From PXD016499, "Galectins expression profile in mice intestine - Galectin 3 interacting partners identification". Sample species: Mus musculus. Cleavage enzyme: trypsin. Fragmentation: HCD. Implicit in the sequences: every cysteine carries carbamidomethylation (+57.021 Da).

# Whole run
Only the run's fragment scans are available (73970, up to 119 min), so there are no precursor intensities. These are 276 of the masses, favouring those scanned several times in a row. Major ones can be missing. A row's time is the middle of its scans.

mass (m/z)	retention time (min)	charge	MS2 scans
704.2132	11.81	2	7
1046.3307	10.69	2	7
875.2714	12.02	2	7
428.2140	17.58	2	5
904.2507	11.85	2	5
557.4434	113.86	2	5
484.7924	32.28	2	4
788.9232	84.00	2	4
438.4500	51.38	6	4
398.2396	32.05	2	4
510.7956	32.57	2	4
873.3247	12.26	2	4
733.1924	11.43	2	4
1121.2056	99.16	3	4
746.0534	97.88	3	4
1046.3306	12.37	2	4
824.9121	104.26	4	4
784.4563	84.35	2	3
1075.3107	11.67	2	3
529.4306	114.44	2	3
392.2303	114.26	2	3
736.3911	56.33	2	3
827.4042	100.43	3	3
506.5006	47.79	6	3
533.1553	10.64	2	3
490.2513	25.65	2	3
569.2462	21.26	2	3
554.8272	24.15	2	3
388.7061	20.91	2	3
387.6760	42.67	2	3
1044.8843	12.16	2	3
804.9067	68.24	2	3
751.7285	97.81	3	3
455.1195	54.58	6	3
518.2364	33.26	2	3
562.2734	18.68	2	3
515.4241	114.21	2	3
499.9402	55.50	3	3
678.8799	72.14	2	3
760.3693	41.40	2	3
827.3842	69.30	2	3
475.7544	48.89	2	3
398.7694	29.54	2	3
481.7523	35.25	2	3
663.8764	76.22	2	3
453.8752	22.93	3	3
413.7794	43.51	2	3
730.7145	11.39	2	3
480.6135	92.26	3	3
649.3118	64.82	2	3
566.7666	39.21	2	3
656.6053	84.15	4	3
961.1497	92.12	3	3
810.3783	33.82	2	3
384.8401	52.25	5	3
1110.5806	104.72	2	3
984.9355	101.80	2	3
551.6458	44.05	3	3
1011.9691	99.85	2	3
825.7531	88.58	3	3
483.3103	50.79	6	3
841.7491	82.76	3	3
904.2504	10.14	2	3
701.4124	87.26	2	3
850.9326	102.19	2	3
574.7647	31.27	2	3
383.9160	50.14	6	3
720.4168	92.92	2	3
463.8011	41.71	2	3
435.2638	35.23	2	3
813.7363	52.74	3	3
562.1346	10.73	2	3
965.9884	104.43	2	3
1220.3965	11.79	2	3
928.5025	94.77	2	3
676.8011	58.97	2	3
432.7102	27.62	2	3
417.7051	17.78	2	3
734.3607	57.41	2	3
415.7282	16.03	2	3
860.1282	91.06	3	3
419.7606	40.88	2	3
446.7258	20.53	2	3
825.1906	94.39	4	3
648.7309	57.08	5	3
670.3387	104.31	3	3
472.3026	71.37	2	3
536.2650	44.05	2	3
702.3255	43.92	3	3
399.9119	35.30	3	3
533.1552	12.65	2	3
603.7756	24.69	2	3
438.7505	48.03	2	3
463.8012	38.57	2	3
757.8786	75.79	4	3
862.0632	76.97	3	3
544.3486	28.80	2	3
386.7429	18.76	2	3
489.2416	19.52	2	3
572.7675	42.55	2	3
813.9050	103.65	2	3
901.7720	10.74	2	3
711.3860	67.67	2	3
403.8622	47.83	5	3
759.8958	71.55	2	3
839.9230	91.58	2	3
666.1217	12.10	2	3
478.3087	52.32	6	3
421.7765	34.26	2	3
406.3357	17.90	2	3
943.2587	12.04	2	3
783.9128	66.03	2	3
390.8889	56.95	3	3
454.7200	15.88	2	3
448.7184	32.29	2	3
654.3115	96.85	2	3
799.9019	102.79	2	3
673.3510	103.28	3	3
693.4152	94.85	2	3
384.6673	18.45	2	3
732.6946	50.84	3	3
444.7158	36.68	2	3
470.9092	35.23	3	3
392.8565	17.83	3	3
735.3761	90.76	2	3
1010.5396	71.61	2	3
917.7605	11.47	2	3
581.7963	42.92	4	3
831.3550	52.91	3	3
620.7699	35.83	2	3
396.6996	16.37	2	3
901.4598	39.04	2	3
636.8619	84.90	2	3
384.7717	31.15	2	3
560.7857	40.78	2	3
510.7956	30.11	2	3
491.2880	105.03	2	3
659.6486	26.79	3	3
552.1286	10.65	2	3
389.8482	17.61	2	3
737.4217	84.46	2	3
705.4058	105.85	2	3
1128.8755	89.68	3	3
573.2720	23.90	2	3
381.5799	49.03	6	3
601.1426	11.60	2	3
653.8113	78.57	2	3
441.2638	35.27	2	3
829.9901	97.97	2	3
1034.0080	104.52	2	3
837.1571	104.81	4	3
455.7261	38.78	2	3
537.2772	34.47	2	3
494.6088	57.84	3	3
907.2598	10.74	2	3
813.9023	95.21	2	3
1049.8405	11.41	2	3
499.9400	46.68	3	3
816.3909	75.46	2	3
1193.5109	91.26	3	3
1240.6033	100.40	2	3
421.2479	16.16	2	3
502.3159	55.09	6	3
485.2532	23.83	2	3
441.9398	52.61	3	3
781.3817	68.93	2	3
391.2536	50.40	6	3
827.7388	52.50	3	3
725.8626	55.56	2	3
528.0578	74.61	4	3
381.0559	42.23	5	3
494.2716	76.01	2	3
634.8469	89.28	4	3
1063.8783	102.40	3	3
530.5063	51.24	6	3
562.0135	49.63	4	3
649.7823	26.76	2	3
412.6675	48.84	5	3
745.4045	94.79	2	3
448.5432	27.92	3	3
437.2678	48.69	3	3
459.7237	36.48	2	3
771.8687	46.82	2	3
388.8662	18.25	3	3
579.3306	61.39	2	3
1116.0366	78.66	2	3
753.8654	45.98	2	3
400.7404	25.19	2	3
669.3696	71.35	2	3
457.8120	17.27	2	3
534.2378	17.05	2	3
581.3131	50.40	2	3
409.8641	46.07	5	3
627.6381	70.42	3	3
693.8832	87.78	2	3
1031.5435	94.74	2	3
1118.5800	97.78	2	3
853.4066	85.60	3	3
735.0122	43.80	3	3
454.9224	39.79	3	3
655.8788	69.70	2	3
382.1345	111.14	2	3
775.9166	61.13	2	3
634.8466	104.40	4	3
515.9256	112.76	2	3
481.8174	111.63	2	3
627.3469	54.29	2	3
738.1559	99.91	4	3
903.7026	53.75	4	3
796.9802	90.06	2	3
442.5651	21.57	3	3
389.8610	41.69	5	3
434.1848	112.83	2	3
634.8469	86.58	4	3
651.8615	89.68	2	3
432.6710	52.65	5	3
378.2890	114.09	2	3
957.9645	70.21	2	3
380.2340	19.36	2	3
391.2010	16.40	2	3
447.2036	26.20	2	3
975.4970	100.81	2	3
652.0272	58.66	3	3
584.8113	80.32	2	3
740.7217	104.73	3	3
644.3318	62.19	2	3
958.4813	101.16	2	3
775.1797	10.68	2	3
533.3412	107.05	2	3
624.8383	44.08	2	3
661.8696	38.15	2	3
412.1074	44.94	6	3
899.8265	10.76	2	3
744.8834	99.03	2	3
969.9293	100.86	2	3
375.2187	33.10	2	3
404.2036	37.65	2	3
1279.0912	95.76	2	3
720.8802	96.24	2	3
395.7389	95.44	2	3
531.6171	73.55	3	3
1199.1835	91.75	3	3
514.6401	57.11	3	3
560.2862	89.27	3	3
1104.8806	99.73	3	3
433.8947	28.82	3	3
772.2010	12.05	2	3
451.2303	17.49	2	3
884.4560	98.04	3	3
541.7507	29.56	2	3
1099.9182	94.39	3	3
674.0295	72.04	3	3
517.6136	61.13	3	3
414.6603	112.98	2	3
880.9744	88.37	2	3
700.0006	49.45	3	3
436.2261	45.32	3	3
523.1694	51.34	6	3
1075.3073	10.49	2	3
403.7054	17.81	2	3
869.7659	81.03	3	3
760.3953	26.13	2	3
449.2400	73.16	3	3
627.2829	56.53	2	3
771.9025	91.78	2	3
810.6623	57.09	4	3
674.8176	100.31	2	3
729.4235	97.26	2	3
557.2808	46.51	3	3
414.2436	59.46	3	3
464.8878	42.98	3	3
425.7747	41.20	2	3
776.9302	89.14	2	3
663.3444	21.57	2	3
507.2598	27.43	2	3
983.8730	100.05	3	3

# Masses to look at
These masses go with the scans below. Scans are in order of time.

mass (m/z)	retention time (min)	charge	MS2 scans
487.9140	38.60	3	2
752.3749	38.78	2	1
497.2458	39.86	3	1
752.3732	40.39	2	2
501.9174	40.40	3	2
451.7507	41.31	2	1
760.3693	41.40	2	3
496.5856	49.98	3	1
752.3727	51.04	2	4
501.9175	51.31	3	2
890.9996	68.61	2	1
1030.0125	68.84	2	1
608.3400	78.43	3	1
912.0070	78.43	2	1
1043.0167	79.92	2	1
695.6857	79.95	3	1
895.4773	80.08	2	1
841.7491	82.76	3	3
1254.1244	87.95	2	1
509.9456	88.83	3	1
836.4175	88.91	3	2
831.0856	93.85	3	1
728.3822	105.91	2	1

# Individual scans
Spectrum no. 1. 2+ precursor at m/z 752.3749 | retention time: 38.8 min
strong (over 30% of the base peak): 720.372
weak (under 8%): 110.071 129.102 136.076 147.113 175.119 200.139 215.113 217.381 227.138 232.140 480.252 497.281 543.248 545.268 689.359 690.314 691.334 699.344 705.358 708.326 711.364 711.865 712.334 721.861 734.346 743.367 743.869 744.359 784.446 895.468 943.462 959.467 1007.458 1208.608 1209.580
Best match: [Delta:H(2)C(2)]-LSNRPAFM[Oxidation]PSEGR (prob. 35%)
Matched peaks: {"720.37": "precursor-CH4SO++", "232.14": "y2+", "943.46": "y9-CH4SO+", "175.12": "y1+", "743.87": "precursor-NH3++", "497.28": "b4+", "743.37": "precursor-H2O++", "1007.46": "y9+", "480.25": "b4-NH3+", "1208.61": "b11-CH4SO+", "545.27": "y5+", "959.47": "b8+", "227.14": "b2+", "215.11": "y2-NH3+"}

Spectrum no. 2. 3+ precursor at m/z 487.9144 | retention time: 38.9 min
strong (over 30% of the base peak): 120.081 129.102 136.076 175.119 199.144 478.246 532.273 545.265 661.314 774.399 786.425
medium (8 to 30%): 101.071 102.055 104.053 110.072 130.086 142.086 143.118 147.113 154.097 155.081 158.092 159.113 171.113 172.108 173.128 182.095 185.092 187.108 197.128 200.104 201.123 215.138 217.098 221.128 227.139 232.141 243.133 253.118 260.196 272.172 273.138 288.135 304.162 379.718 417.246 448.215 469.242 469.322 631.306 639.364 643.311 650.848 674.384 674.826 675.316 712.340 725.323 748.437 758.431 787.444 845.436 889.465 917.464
Best match: LSNRPAFMPSEGR (prob. 99%)
Matched peaks: {"545.27": "y5+", "175.12": "y1+", "120.08": "imm. F", "786.43": "b7+", "674.83": "y12++", "273.14": "y5++", "448.22": "y4+", "104.05": "imm. M", "232.14": "y2+", "173.13": "a2+", "758.43": "a7+", "201.12": "b2+", "102.06": "imm. E", "631.31": "y11++", "158.09": "y1-NH3+", "917.46": "b8+", "889.47": "a8+"}

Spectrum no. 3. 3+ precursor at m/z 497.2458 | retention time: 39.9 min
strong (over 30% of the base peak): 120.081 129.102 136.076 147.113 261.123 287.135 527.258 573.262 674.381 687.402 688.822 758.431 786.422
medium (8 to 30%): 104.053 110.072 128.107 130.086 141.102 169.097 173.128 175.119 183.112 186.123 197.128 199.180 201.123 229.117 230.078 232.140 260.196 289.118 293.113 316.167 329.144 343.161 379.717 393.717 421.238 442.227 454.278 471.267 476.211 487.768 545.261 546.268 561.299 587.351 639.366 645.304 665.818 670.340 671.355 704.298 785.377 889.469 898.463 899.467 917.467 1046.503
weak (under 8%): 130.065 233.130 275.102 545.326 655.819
Compared with scan 2, this peptide measures about 27.99 Da heavier. Recurring here: that scan's b2+, b7+, b8+, y1+ and y2+. Shifted by that mass, divided by the ion's charge: that scan's y4+ to 476.21, y5+ to 573.26, y5++ to 287.14, y11++ to 645.30, y12++ to 688.82.
Best match: LSNRPAFMPS[Formyl]EGR (prob. 85%)
Matched peaks: {"573.26": "y5+", "786.42": "b7+", "120.08": "imm. F", "287.14": "y5++", "758.43": "a7+", "688.82": "y12++", "104.05": "imm. M", "476.21": "y4+", "232.14": "y2+", "201.12": "b2+", "169.10": "internal-PA", "175.12": "y1+", "889.47": "a8+", "183.11": "b2-H2O+", "645.30": "y11++", "141.10": "internal-PA-CO", "917.47": "b8+", "393.72": "b7++", "471.27": "b4+", "316.17": "internal-PAF", "173.13": "a2+", "704.30": "y6+"}

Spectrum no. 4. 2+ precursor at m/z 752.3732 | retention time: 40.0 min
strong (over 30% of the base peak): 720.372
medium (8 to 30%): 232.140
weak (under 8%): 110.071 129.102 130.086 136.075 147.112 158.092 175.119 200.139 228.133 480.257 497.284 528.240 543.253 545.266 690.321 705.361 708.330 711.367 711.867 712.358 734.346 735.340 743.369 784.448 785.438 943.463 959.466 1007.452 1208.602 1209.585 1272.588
Best match: [Delta:H(2)C(2)]-LSNRPAFM[Oxidation]PSEGR (prob. 35%)
Matched peaks: {"720.37": "precursor-CH4SO++", "232.14": "y2+", "743.37": "precursor-H2O++", "175.12": "y1+", "943.46": "y9-CH4SO+", "497.28": "b4+", "1007.45": "y9+", "1208.60": "b11-CH4SO+", "480.26": "b4-NH3+", "545.27": "y5+", "959.47": "b8+", "1272.59": "b11+", "158.09": "y1-NH3+", "528.24": "y5-NH3+"}

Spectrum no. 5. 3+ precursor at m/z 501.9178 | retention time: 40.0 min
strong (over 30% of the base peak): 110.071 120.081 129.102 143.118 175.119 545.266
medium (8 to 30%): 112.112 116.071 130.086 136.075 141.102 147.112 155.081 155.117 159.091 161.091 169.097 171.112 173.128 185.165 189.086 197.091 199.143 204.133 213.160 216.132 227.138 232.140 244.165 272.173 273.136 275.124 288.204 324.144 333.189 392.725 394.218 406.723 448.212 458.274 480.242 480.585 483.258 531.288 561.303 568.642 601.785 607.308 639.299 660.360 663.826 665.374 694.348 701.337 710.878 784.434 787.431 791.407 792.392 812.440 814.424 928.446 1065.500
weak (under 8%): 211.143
Relative to scan 2, this peptide measures about 42.01 Da heavier. Recurring here: scan 2's y1+, y2+, y4+, y5+ and y5++.
Best match: [Delta:H(2)C(2)]-LSNRPAFM[Oxidation]PSEGR (prob. 80%)
Matched peaks: {"545.27": "y5+", "120.08": "imm. F", "175.12": "y1+", "812.44": "b7+", "480.59": "precursor-CH4SO+++", "665.37": "b6+", "406.72": "b7++", "199.14": "a2+", "232.14": "y2+", "607.31": "y11-CH4SO++", "448.21": "y4+", "333.19": "b6++", "273.14": "y5++", "639.30": "y11++", "112.11": "a1+", "227.14": "b2+", "480.24": "b8++"}

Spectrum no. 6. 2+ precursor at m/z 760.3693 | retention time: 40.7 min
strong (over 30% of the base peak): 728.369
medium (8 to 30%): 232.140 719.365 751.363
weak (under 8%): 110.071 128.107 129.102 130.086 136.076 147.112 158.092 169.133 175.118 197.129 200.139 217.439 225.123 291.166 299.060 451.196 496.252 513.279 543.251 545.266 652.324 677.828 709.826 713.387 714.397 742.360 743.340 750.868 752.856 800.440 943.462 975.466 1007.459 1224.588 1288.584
Best match: [Acetyl]-LSNRPAFM[Oxidation]PSEGR (prob. 35%)
Matched peaks: {"728.37": "precursor-CH4SO++", "232.14": "y2+", "751.36": "precursor-H2O++", "175.12": "y1+", "943.46": "y9-CH4SO+", "1007.46": "y9+", "513.28": "b4+", "545.27": "y5+", "975.47": "b8+", "1288.58": "b11+", "128.11": "a1+", "158.09": "y1-NH3+", "225.12": "b2-H2O+", "496.25": "b4-NH3+"}

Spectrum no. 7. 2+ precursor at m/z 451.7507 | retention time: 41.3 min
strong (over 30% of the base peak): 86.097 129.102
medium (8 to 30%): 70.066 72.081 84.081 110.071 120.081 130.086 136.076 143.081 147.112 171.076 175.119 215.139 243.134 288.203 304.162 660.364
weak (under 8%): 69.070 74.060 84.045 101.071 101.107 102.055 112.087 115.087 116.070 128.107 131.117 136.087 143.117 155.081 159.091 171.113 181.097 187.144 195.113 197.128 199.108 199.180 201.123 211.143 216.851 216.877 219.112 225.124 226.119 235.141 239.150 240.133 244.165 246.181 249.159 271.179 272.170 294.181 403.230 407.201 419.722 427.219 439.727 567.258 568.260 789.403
Best match: IEGSIDIR (prob. 95%)
Matched peaks: {"86.10": "imm. L/I", "288.20": "y2+", "175.12": "y1+", "215.14": "a2+", "243.13": "b2+", "660.36": "y6+", "102.06": "imm. E", "84.05": "imm. E-H2O", "789.40": "y7+", "225.12": "b2-H2O+", "271.18": "y2-NH3+", "403.23": "y3+", "112.09": "imm. R-NH3"}

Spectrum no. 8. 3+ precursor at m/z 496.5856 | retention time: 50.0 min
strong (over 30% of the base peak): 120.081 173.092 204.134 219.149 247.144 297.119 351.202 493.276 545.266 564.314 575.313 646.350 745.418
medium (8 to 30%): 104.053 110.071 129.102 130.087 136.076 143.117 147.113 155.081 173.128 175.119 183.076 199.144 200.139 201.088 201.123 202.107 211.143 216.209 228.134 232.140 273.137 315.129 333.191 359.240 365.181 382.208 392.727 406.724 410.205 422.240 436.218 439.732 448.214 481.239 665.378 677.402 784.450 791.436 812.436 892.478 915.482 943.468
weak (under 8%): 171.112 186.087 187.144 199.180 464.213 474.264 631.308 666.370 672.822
Compared with scan 2, the neutral mass is about 26.01 Da heavier. The peaks in common include that scan's y1+, y2+, y4+, y5+, y5++ and y11++. Moved by the same mass: that scan's b7+ to 812.44.
Best match: [Delta:H(2)C(2)]-LSNRPAFMPSEGR (prob. 70%)
Matched peaks: {"120.08": "imm. F", "545.27": "y5+", "812.44": "b7+", "175.12": "y1+", "448.21": "y4+", "273.14": "y5++", "333.19": "b6++", "104.05": "imm. M", "665.38": "b6+", "232.14": "y2+", "784.45": "a7+", "199.14": "a2+", "406.72": "b7++", "631.31": "y11++"}

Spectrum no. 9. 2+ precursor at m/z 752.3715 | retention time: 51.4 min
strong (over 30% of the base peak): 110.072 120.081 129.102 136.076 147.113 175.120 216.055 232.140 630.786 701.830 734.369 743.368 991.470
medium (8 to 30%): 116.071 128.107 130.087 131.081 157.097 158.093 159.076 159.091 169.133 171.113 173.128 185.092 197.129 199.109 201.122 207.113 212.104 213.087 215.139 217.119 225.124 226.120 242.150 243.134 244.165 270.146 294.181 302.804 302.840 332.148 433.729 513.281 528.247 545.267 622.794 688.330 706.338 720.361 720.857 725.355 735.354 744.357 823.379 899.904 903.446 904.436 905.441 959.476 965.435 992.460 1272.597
Relative to scan 2, the neutral mass is about 42.01 Da heavier. The peaks in common include that scan's y1+, y2+ and y5+. Moved by the same mass: scan 2's b2+ to 243.13, b8+ to 959.48.
Best match: [Acetyl]-LSNRPAFMPSEGR (prob. 85%)
Matched peaks: {"120.08": "imm. F", "743.37": "precursor-H2O++", "175.12": "y1+", "991.47": "y9+", "232.14": "y2+", "513.28": "b4+", "1272.60": "b11+", "959.48": "b8+", "225.12": "b2-H2O+", "215.14": "a2+", "528.25": "y5-NH3+", "128.11": "a1+", "823.38": "y7+", "158.09": "y1-NH3+", "622.79": "y11-NH3++", "545.27": "y5+", "243.13": "b2+"}

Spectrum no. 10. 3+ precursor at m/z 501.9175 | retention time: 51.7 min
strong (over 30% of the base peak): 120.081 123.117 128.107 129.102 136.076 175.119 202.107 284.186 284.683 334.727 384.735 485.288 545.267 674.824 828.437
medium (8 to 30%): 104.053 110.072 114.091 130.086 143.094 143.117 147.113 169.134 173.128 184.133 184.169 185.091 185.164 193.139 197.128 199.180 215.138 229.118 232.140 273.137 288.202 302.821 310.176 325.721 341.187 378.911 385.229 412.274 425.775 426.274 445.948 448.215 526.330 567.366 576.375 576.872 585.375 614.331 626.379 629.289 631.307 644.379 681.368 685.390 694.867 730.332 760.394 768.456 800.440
Same neutral mass as scan 9, at another charge and at about the same time. Recurring here: scan 9's y1+, y2+ and y5+.
Best match: [Acetyl]-LSNRPAFMPSEGR (prob. 85%)
Matched peaks: {"545.27": "y5+", "120.08": "imm. F", "175.12": "y1+", "128.11": "a1+", "674.82": "y12++", "828.44": "b7+", "681.37": "b6+", "273.14": "y5++", "448.22": "y4+", "800.44": "a7+", "104.05": "imm. M", "232.14": "y2+", "631.31": "y11++", "215.14": "a2+", "341.19": "b6++"}

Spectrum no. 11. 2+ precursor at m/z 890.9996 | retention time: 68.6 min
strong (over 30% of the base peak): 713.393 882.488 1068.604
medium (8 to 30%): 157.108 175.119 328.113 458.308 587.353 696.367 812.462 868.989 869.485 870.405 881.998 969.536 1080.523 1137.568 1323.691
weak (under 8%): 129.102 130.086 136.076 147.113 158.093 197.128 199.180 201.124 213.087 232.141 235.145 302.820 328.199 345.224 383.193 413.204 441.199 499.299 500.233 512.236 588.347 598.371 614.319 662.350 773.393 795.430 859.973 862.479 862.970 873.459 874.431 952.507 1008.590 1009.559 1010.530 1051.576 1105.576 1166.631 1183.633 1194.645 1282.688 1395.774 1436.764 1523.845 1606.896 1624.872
Best match: RTGAIVDVPVGEELLGR (prob. 99%)
Matched peaks: {"713.39": "b7+", "882.49": "precursor-NH3++", "1068.60": "y10+", "175.12": "y1+", "882.00": "precursor-H2O++", "812.46": "b8+", "969.54": "y9+", "458.31": "y4+", "587.35": "y5+", "1323.69": "b13+", "696.37": "b7-NH3+", "157.11": "y1-H2O+", "1194.65": "b12+", "1624.87": "y16+", "662.35": "b13++", "1008.59": "b10+", "1606.90": "b16+", "598.37": "b6+", "1183.63": "y11+", "328.20": "y3-NH3+", "952.51": "y9-NH3+", "1436.76": "b14+", "512.24": "internal-PVGEE", "158.09": "y1-NH3+", "345.22": "y3+", "383.19": "internal-PVGE", "232.14": "y2+", "499.30": "b5+", "1282.69": "y12+", "1051.58": "y10-NH3+", "1395.77": "y13+", "795.43": "b8-NH3+", "197.13": "internal-VP", "1523.85": "y15+"}

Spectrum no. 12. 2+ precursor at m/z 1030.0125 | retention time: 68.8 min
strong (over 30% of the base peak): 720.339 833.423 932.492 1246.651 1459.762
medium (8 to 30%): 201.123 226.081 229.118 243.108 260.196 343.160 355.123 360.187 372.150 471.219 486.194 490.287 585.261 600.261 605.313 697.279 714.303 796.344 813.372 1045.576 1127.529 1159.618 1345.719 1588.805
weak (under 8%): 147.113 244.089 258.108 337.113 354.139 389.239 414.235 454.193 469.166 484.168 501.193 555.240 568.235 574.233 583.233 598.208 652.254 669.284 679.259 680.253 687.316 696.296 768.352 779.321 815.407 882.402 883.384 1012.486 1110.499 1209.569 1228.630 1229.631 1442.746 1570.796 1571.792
Best match: VENQENVSNLVIDDTELK (prob. 99%)
Matched peaks: {"1246.65": "y11+", "833.42": "y7+", "720.34": "y6+", "932.49": "y8+", "1459.76": "y13+", "1159.62": "y10+", "1345.72": "y12+", "243.11": "internal-NQ", "1588.81": "y14+", "605.31": "y5+", "372.15": "internal-ENQ", "229.12": "b2+", "490.29": "y4+", "1045.58": "y9+", "471.22": "b4+", "697.28": "b6-NH3+", "813.37": "b7+", "600.26": "b5+", "343.16": "b3+", "796.34": "b7-NH3+", "260.20": "y2+", "714.30": "b6+", "201.12": "a2+", "1127.53": "b10+", "486.19": "internal-NQEN", "454.19": "b4-NH3+", "354.14": "internal-ENQ-H2O", "696.30": "b6-H2O+", "147.11": "y1+", "583.23": "b5-NH3+", "501.19": "internal-ENQE", "1229.63": "y11-NH3+", "1110.50": "b10-NH3+", "389.24": "y3+", "1571.79": "y14-H2O+ 13C", "1228.63": "y11-H2O+", "1442.75": "y13-NH3+", "258.11": "internal-QE", "414.24": "internal-VSNL", "815.41": "y7-H2O+", "1570.80": "y14-H2O+", "883.38": "b8-NH3+", "1209.57": "b11-NH3+"}

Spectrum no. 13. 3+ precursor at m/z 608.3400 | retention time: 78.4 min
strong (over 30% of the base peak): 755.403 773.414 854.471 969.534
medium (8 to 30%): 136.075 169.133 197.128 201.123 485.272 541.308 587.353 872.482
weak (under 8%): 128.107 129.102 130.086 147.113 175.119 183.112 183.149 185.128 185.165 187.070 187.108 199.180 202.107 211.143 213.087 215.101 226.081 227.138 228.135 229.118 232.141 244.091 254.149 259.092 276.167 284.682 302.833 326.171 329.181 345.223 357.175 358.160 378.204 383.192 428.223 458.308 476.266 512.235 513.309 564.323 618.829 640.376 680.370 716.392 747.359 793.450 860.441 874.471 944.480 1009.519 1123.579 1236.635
Relative to scan 11, this peptide measures about 42.01 Da heavier. Shared peaks include that scan's y1+, y2+, y3+, y4+, y5+ and y9+. Moved by the same mass: scan 11's b5+ to 541.31, b6+ to 640.38, b7+ to 755.40, b8+ to 854.47.
Best match: [Acetyl]-RTGAIVDVPVGEELLGR (prob. 70%)
Matched peaks: {"755.40": "b7+", "773.41": "y7+", "969.53": "y9+", "854.47": "b8+", "169.13": "internal-VP-CO", "485.27": "y9++", "872.48": "y8+", "541.31": "b5+", "197.13": "internal-VP", "587.35": "y5+", "175.12": "y1+", "458.31": "y4+", "215.10": "internal-VD", "716.39": "y6+", "345.22": "y3+", "232.14": "y2+", "259.09": "internal-EE", "640.38": "b6+", "428.22": "b4+", "476.27": "b9++", "378.20": "b7++", "254.15": "internal-PVG", "618.83": "b12++", "383.19": "internal-PVGE", "187.07": "internal-GE", "185.13": "internal-AI", "512.24": "internal-PVGEE", "187.11": "internal-VD-CO"}

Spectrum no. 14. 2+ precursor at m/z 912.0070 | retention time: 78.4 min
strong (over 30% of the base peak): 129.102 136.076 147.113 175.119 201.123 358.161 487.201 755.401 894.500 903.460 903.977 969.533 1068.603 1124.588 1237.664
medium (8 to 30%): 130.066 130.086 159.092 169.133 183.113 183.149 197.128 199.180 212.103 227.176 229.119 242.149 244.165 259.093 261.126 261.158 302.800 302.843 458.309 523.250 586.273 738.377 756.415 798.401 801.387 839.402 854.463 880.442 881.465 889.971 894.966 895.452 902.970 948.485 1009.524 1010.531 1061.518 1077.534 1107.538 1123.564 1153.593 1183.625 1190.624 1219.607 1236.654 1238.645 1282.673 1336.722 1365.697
Best match: not identified

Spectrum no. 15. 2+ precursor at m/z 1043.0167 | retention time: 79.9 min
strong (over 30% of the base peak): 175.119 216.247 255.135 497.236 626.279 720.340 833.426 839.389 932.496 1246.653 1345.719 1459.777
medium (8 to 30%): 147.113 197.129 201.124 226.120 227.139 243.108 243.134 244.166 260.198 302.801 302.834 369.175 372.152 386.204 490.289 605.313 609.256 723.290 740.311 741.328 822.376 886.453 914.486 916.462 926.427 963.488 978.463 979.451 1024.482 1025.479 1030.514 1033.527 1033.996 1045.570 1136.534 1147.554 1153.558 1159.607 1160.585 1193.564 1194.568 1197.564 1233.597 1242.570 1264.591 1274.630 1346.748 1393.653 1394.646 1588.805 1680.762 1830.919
Against scan 12, this peptide measures about 26.01 Da heavier. The peaks in common include scan 12's y7+, y8+, y9+, y10+, y11+, y12+, y13+ and y14+. Moved by the same mass: scan 12's b3+ to 369.18, b4+ to 497.24, b5+ to 626.28, b6+ to 740.31, b7+ to 839.39.
Best match: [Delta:H(2)C(2)]-VENQENVSNLVIDDTELK (prob. 70%)
Matched peaks: {"1246.65": "y11+", "833.43": "y7+", "839.39": "b7+", "720.34": "y6+", "626.28": "b5+", "932.50": "y8+", "255.14": "b2+", "497.24": "b4+", "1345.72": "y12+", "1459.78": "y13+", "1159.61": "y10+", "369.18": "b3+", "605.31": "y5+", "1153.56": "b10+", "740.31": "b6+", "490.29": "y4+", "227.14": "a2+", "1588.81": "y14+", "147.11": "y1+", "1045.57": "y9+", "822.38": "b7-NH3+", "1830.92": "y16+", "372.15": "internal-ENQ", "609.26": "b5-NH3+", "260.20": "y2+", "1136.53": "b10-NH3+", "243.13": "internal-EL", "243.11": "internal-NQ", "914.49": "y8-H2O+", "926.43": "b8+", "723.29": "b6-NH3+"}

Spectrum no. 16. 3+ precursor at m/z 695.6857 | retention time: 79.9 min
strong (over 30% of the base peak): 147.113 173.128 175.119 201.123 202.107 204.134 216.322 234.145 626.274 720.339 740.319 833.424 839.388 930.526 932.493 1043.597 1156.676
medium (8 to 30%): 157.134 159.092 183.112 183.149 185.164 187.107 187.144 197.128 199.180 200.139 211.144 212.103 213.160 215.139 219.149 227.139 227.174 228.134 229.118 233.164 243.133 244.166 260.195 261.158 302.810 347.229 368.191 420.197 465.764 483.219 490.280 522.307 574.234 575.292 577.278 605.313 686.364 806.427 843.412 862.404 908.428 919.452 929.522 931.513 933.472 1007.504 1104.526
Best match: [Delta:H(2)C(2)]-VENQENVSNLVIDDTELK (prob. 30%)
Matched peaks: {"833.42": "y7+", "932.49": "y8+", "147.11": "y1+", "839.39": "b7+", "720.34": "y6+", "740.32": "b6+", "626.27": "b5+", "260.20": "y2+", "605.31": "y5+", "227.14": "a2+"}

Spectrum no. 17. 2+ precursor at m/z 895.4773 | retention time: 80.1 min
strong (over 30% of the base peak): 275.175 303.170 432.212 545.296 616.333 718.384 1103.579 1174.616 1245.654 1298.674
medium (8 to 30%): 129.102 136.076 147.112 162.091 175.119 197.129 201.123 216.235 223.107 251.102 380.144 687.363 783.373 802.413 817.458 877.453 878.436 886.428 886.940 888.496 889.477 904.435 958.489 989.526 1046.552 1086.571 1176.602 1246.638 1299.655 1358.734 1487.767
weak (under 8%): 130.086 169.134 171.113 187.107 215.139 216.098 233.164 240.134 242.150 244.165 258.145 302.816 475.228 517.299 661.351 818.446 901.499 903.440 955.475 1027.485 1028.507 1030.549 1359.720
Best match: [Delta:H(2)C(2)]-IYELAAGGTAVGTGLNTR (prob. 90%)
Matched peaks: {"432.21": "b3+", "545.30": "b4+", "1103.58": "y12+", "275.18": "a2+", "1174.62": "y13+", "303.17": "b2+", "616.33": "b5+", "718.38": "y7+", "1245.65": "y14+", "136.08": "imm. Y", "175.12": "y1+", "1046.55": "y11+", "817.46": "y8+", "1358.73": "y15+", "888.50": "y9+", "1487.77": "y16+", "171.11": "internal-AV", "517.30": "a4+", "240.13": "internal-VGT-H2O", "216.10": "internal-NT", "258.15": "internal-VGT"}

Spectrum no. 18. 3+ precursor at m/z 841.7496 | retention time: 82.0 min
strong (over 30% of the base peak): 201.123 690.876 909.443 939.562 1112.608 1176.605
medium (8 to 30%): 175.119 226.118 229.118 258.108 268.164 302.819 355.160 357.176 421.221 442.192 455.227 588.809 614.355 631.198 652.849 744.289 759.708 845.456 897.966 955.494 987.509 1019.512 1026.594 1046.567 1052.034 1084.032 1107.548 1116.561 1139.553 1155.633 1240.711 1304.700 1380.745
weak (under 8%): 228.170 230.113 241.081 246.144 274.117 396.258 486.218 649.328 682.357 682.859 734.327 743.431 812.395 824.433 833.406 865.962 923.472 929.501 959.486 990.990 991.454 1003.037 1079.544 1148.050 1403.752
Best match: DIQEGADM[Oxidation]LMVKPGLPYLDM[Oxidation]VR (prob. 60%); alternatively DIQEGADMLM[Oxidation]VKPGLPYLDM[Oxidation]VR (prob. 40%)
Matched peaks under the best match: {"201.12": "a2+", "1176.61": "y10+", "909.44": "y7+", "1112.61": "y10-CH4SO+", "1019.51": "y18++", "229.12": "b2+", "987.51": "y18-CH4SO++", "1052.03": "y19-CH4SO++", "1084.03": "y19++", "357.18": "b3+", "955.49": "y16++", "258.11": "internal-QE", "455.23": "y7++", "652.85": "y11++", "1304.70": "y11+", "1139.55": "y20-NH3++", "268.16": "internal-PGL", "421.22": "y3+", "175.12": "y1+", "897.97": "y15++", "588.81": "y10++", "396.26": "internal-KPGL", "812.40": "y6+", "230.11": "internal-QE-CO", "649.33": "y5+", "486.22": "b4+", "1148.05": "y20++", "990.99": "y17++", "1403.75": "y12+", "228.17": "internal-VK", "1079.54": "y9+", "865.96": "y15-CH4SO++"}

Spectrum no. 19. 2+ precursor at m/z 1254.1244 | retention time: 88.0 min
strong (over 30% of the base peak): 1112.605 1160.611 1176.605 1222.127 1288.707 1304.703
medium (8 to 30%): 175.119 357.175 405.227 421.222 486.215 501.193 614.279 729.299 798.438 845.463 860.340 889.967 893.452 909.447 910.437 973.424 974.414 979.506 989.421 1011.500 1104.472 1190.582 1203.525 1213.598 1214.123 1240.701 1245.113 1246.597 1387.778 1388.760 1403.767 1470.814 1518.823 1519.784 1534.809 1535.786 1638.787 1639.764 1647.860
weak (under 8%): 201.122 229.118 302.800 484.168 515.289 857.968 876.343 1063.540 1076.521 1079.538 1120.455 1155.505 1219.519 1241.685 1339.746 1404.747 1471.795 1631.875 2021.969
Best match: DIQEGADM[Oxidation]LMVKPGLPYLDMVR (prob. 45%); alternatively DIQEGADMLMVKPGLPYLDM[Oxidation]VR (prob. 35%); alternatively DIQEGADMLM[Oxidation]VKPGLPYLDMVR (prob. 20%)
Matched peaks under the best match: {"1160.61": "y10+", "1288.71": "y11+", "893.45": "y7+", "729.30": "b7+", "405.23": "y3+", "175.12": "y1+", "1387.78": "y12+", "1518.82": "y13+", "889.97": "y15++", "357.18": "b3+", "989.42": "b9+", "614.28": "b6+", "1245.11": "precursor-H2O++", "486.22": "b4+", "1011.50": "y18++", "979.51": "y18-CH4SO++", "857.97": "y15-CH4SO++", "1219.52": "b11+", "876.34": "b8+", "201.12": "a2+", "1631.88": "y14+", "1120.46": "b10+", "1063.54": "y9+", "229.12": "b2+"}

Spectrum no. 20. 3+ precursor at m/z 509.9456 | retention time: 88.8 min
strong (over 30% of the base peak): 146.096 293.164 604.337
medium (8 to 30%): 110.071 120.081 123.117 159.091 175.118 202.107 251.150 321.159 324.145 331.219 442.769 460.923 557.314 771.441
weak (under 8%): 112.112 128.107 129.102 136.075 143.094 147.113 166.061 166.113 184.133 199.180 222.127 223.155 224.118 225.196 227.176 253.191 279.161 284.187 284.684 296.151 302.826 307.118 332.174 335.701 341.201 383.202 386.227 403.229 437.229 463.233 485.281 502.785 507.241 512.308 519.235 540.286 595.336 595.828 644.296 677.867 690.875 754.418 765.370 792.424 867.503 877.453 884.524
Best match: [Delta:H(2)C(2)]-FFWHLTLPERR (prob. 80%)
Matched peaks: {"293.16": "a2+", "604.34": "y9++", "146.10": "a1+", "321.16": "b2+", "175.12": "y1+", "324.15": "internal-WH", "120.08": "imm. F", "442.77": "y7++", "331.22": "y2+", "557.31": "y4+", "110.07": "imm. H", "159.09": "imm. W", "251.15": "internal-HL", "771.44": "y6+", "540.29": "y4-NH3+", "166.11": "y2++", "595.83": "y9-NH3++", "223.16": "internal-HL-CO", "279.16": "y4++", "884.52": "y7+", "754.42": "y6-NH3+", "437.23": "internal-WHL", "502.79": "y8-NH3++", "386.23": "y6++", "867.50": "y7-NH3+", "403.23": "y9+++", "677.87": "y10++", "595.34": "y9-H2O++", "341.20": "y8+++", "644.30": "b4+", "296.15": "internal-WH-CO", "507.24": "b3+", "335.70": "y5++", "383.20": "internal-PER"}

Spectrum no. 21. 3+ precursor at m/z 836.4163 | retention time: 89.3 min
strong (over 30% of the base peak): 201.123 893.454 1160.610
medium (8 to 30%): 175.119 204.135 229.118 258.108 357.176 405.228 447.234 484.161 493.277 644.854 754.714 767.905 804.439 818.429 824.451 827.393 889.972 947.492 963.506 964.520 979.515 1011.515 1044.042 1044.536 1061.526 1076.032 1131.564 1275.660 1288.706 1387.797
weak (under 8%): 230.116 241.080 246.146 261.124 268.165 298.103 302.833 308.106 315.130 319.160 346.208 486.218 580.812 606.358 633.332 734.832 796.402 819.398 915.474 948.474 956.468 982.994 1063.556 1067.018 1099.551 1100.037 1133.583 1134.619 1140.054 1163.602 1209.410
Best match: DIQEGADMLM[Oxidation]VKPGLPYLDMVR (prob. 98%)
Matched peaks: {"1160.61": "y10+", "201.12": "a2+", "893.45": "y7+", "1011.52": "y18++", "229.12": "b2+", "1288.71": "y11+", "1076.03": "y19++", "979.52": "y18-CH4SO++", "357.18": "b3+", "258.11": "internal-QE", "1044.54": "y19-CH4SO++ 13C", "405.23": "y3+", "1131.56": "y20-NH3++", "947.49": "y16++", "175.12": "y1+", "644.85": "y11++", "767.91": "y13++", "889.97": "y15++", "447.23": "y7++", "824.45": "y14++", "1044.04": "y19-CH4SO++", "796.40": "y6+", "1063.56": "y9+", "580.81": "y10++", "261.12": "internal-LM[Oxidation]", "486.22": "b4+", "1067.02": "y19-H2O++", "982.99": "y17++", "1140.05": "y20++", "315.13": "internal-QEG", "633.33": "y5+", "268.17": "internal-PGL"}

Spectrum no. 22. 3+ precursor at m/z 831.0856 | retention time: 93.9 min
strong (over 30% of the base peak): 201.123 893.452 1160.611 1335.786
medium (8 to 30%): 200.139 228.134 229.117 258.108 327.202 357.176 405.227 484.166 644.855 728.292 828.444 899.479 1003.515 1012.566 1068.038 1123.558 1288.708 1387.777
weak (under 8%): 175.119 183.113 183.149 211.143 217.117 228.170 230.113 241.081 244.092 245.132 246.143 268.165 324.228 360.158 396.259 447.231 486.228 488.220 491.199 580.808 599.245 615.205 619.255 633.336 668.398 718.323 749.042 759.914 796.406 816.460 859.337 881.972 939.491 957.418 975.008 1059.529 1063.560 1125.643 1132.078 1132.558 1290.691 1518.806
Relative to scan 21, the neutral mass is about 15.99 Da lighter. The peaks in common include that scan's y6+, y7+, y7++, y9+, y10+, y10++, y11+ and y11++. Moved by the same mass, divided by the ion's charge: that scan's y13++ to 759.91, y14++ to 816.46, y15++ to 881.97, y16++ to 939.49, y17++ to 975.01.
Best match: DIQEGADMLMVKPGLPYLDMVR (prob. 99%)
Matched peaks: {"1160.61": "y10+", "201.12": "a2+", "893.45": "y7+", "1288.71": "y11+", "1003.52": "y18++", "1068.04": "y19++", "229.12": "b2+", "644.86": "y11++", "258.11": "internal-QE", "357.18": "b3+", "1387.78": "y12+", "1123.56": "y20-NH3++", "405.23": "y3+", "1518.81": "y13+", "881.97": "y15++", "939.49": "y16++", "447.23": "y7++", "1132.08": "y20++", "1063.56": "y9+", "759.91": "y13++", "360.16": "internal-DML", "268.17": "internal-PGL", "580.81": "y10++", "396.26": "internal-KPGL", "816.46": "y14++", "245.13": "internal-ML", "633.34": "y5+", "211.14": "internal-LP", "1059.53": "y19-NH3++", "175.12": "y1+", "230.11": "internal-QE-CO", "228.17": "internal-VK", "975.01": "y17++", "796.41": "y6+", "244.09": "internal-GAD", "491.20": "internal-DMLM", "183.15": "internal-LP-CO"}

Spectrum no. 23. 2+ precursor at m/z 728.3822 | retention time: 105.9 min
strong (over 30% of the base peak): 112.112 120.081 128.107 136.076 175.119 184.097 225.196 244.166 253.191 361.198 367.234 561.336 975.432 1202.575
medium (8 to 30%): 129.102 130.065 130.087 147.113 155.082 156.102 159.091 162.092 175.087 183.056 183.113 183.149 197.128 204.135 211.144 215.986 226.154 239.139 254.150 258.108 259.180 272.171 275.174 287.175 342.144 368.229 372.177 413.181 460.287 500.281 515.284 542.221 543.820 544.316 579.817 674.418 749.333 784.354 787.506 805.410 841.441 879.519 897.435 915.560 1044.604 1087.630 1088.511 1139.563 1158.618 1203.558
Best match: [Acetyl]-LTDFNFLM[Oxidation]VLGK (prob. 40%)
Matched peaks: {"128.11": "a1+", "120.08": "imm. F", "147.11": "y1+", "129.10": "y1-H2O+", "130.09": "y1-NH3+", "204.14": "y2+", "156.10": "b1+", "372.18": "b3+", "239.14": "b2-H2O+"}

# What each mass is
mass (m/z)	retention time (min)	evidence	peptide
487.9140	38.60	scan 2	LSNRPAFMPSEGR
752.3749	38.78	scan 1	[Delta:H(2)C(2)]-LSNRPAFM[Oxidation]PSEGR (only a guess)
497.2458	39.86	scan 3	LSNRPAFMPS[Formyl]EGR
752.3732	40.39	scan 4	[Delta:H(2)C(2)]-LSNRPAFM[Oxidation]PSEGR (only a guess)
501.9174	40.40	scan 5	[Delta:H(2)C(2)]-LSNRPAFM[Oxidation]PSEGR (uncertain)
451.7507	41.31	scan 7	IEGSIDIR
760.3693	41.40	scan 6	[Acetyl]-LSNRPAFM[Oxidation]PSEGR (only a guess)
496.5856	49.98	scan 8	[Delta:H(2)C(2)]-LSNRPAFMPSEGR (uncertain)
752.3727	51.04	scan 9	[Acetyl]-LSNRPAFMPSEGR
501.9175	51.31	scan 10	[Acetyl]-LSNRPAFMPSEGR
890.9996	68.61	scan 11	RTGAIVDVPVGEELLGR
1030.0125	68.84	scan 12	VENQENVSNLVIDDTELK
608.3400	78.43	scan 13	[Acetyl]-RTGAIVDVPVGEELLGR (uncertain)
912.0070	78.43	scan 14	unknown
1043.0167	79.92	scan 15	[Delta:H(2)C(2)]-VENQENVSNLVIDDTELK (uncertain)
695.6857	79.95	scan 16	[Delta:H(2)C(2)]-VENQENVSNLVIDDTELK (only a guess)
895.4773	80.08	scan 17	[Delta:H(2)C(2)]-IYELAAGGTAVGTGLNTR
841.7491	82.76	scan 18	DIQEGADM[Oxidation]LMVKPGLPYLDM[Oxidation]VR (site uncertain)
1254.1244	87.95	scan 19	DIQEGADM[Oxidation]LMVKPGLPYLDMVR (site uncertain)
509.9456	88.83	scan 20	[Delta:H(2)C(2)]-FFWHLTLPERR (uncertain)
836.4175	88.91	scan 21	DIQEGADMLM[Oxidation]VKPGLPYLDMVR
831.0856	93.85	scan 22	DIQEGADMLMVKPGLPYLDMVR
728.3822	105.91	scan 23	[Acetyl]-LTDFNFLM[Oxidation]VLGK (only a guess)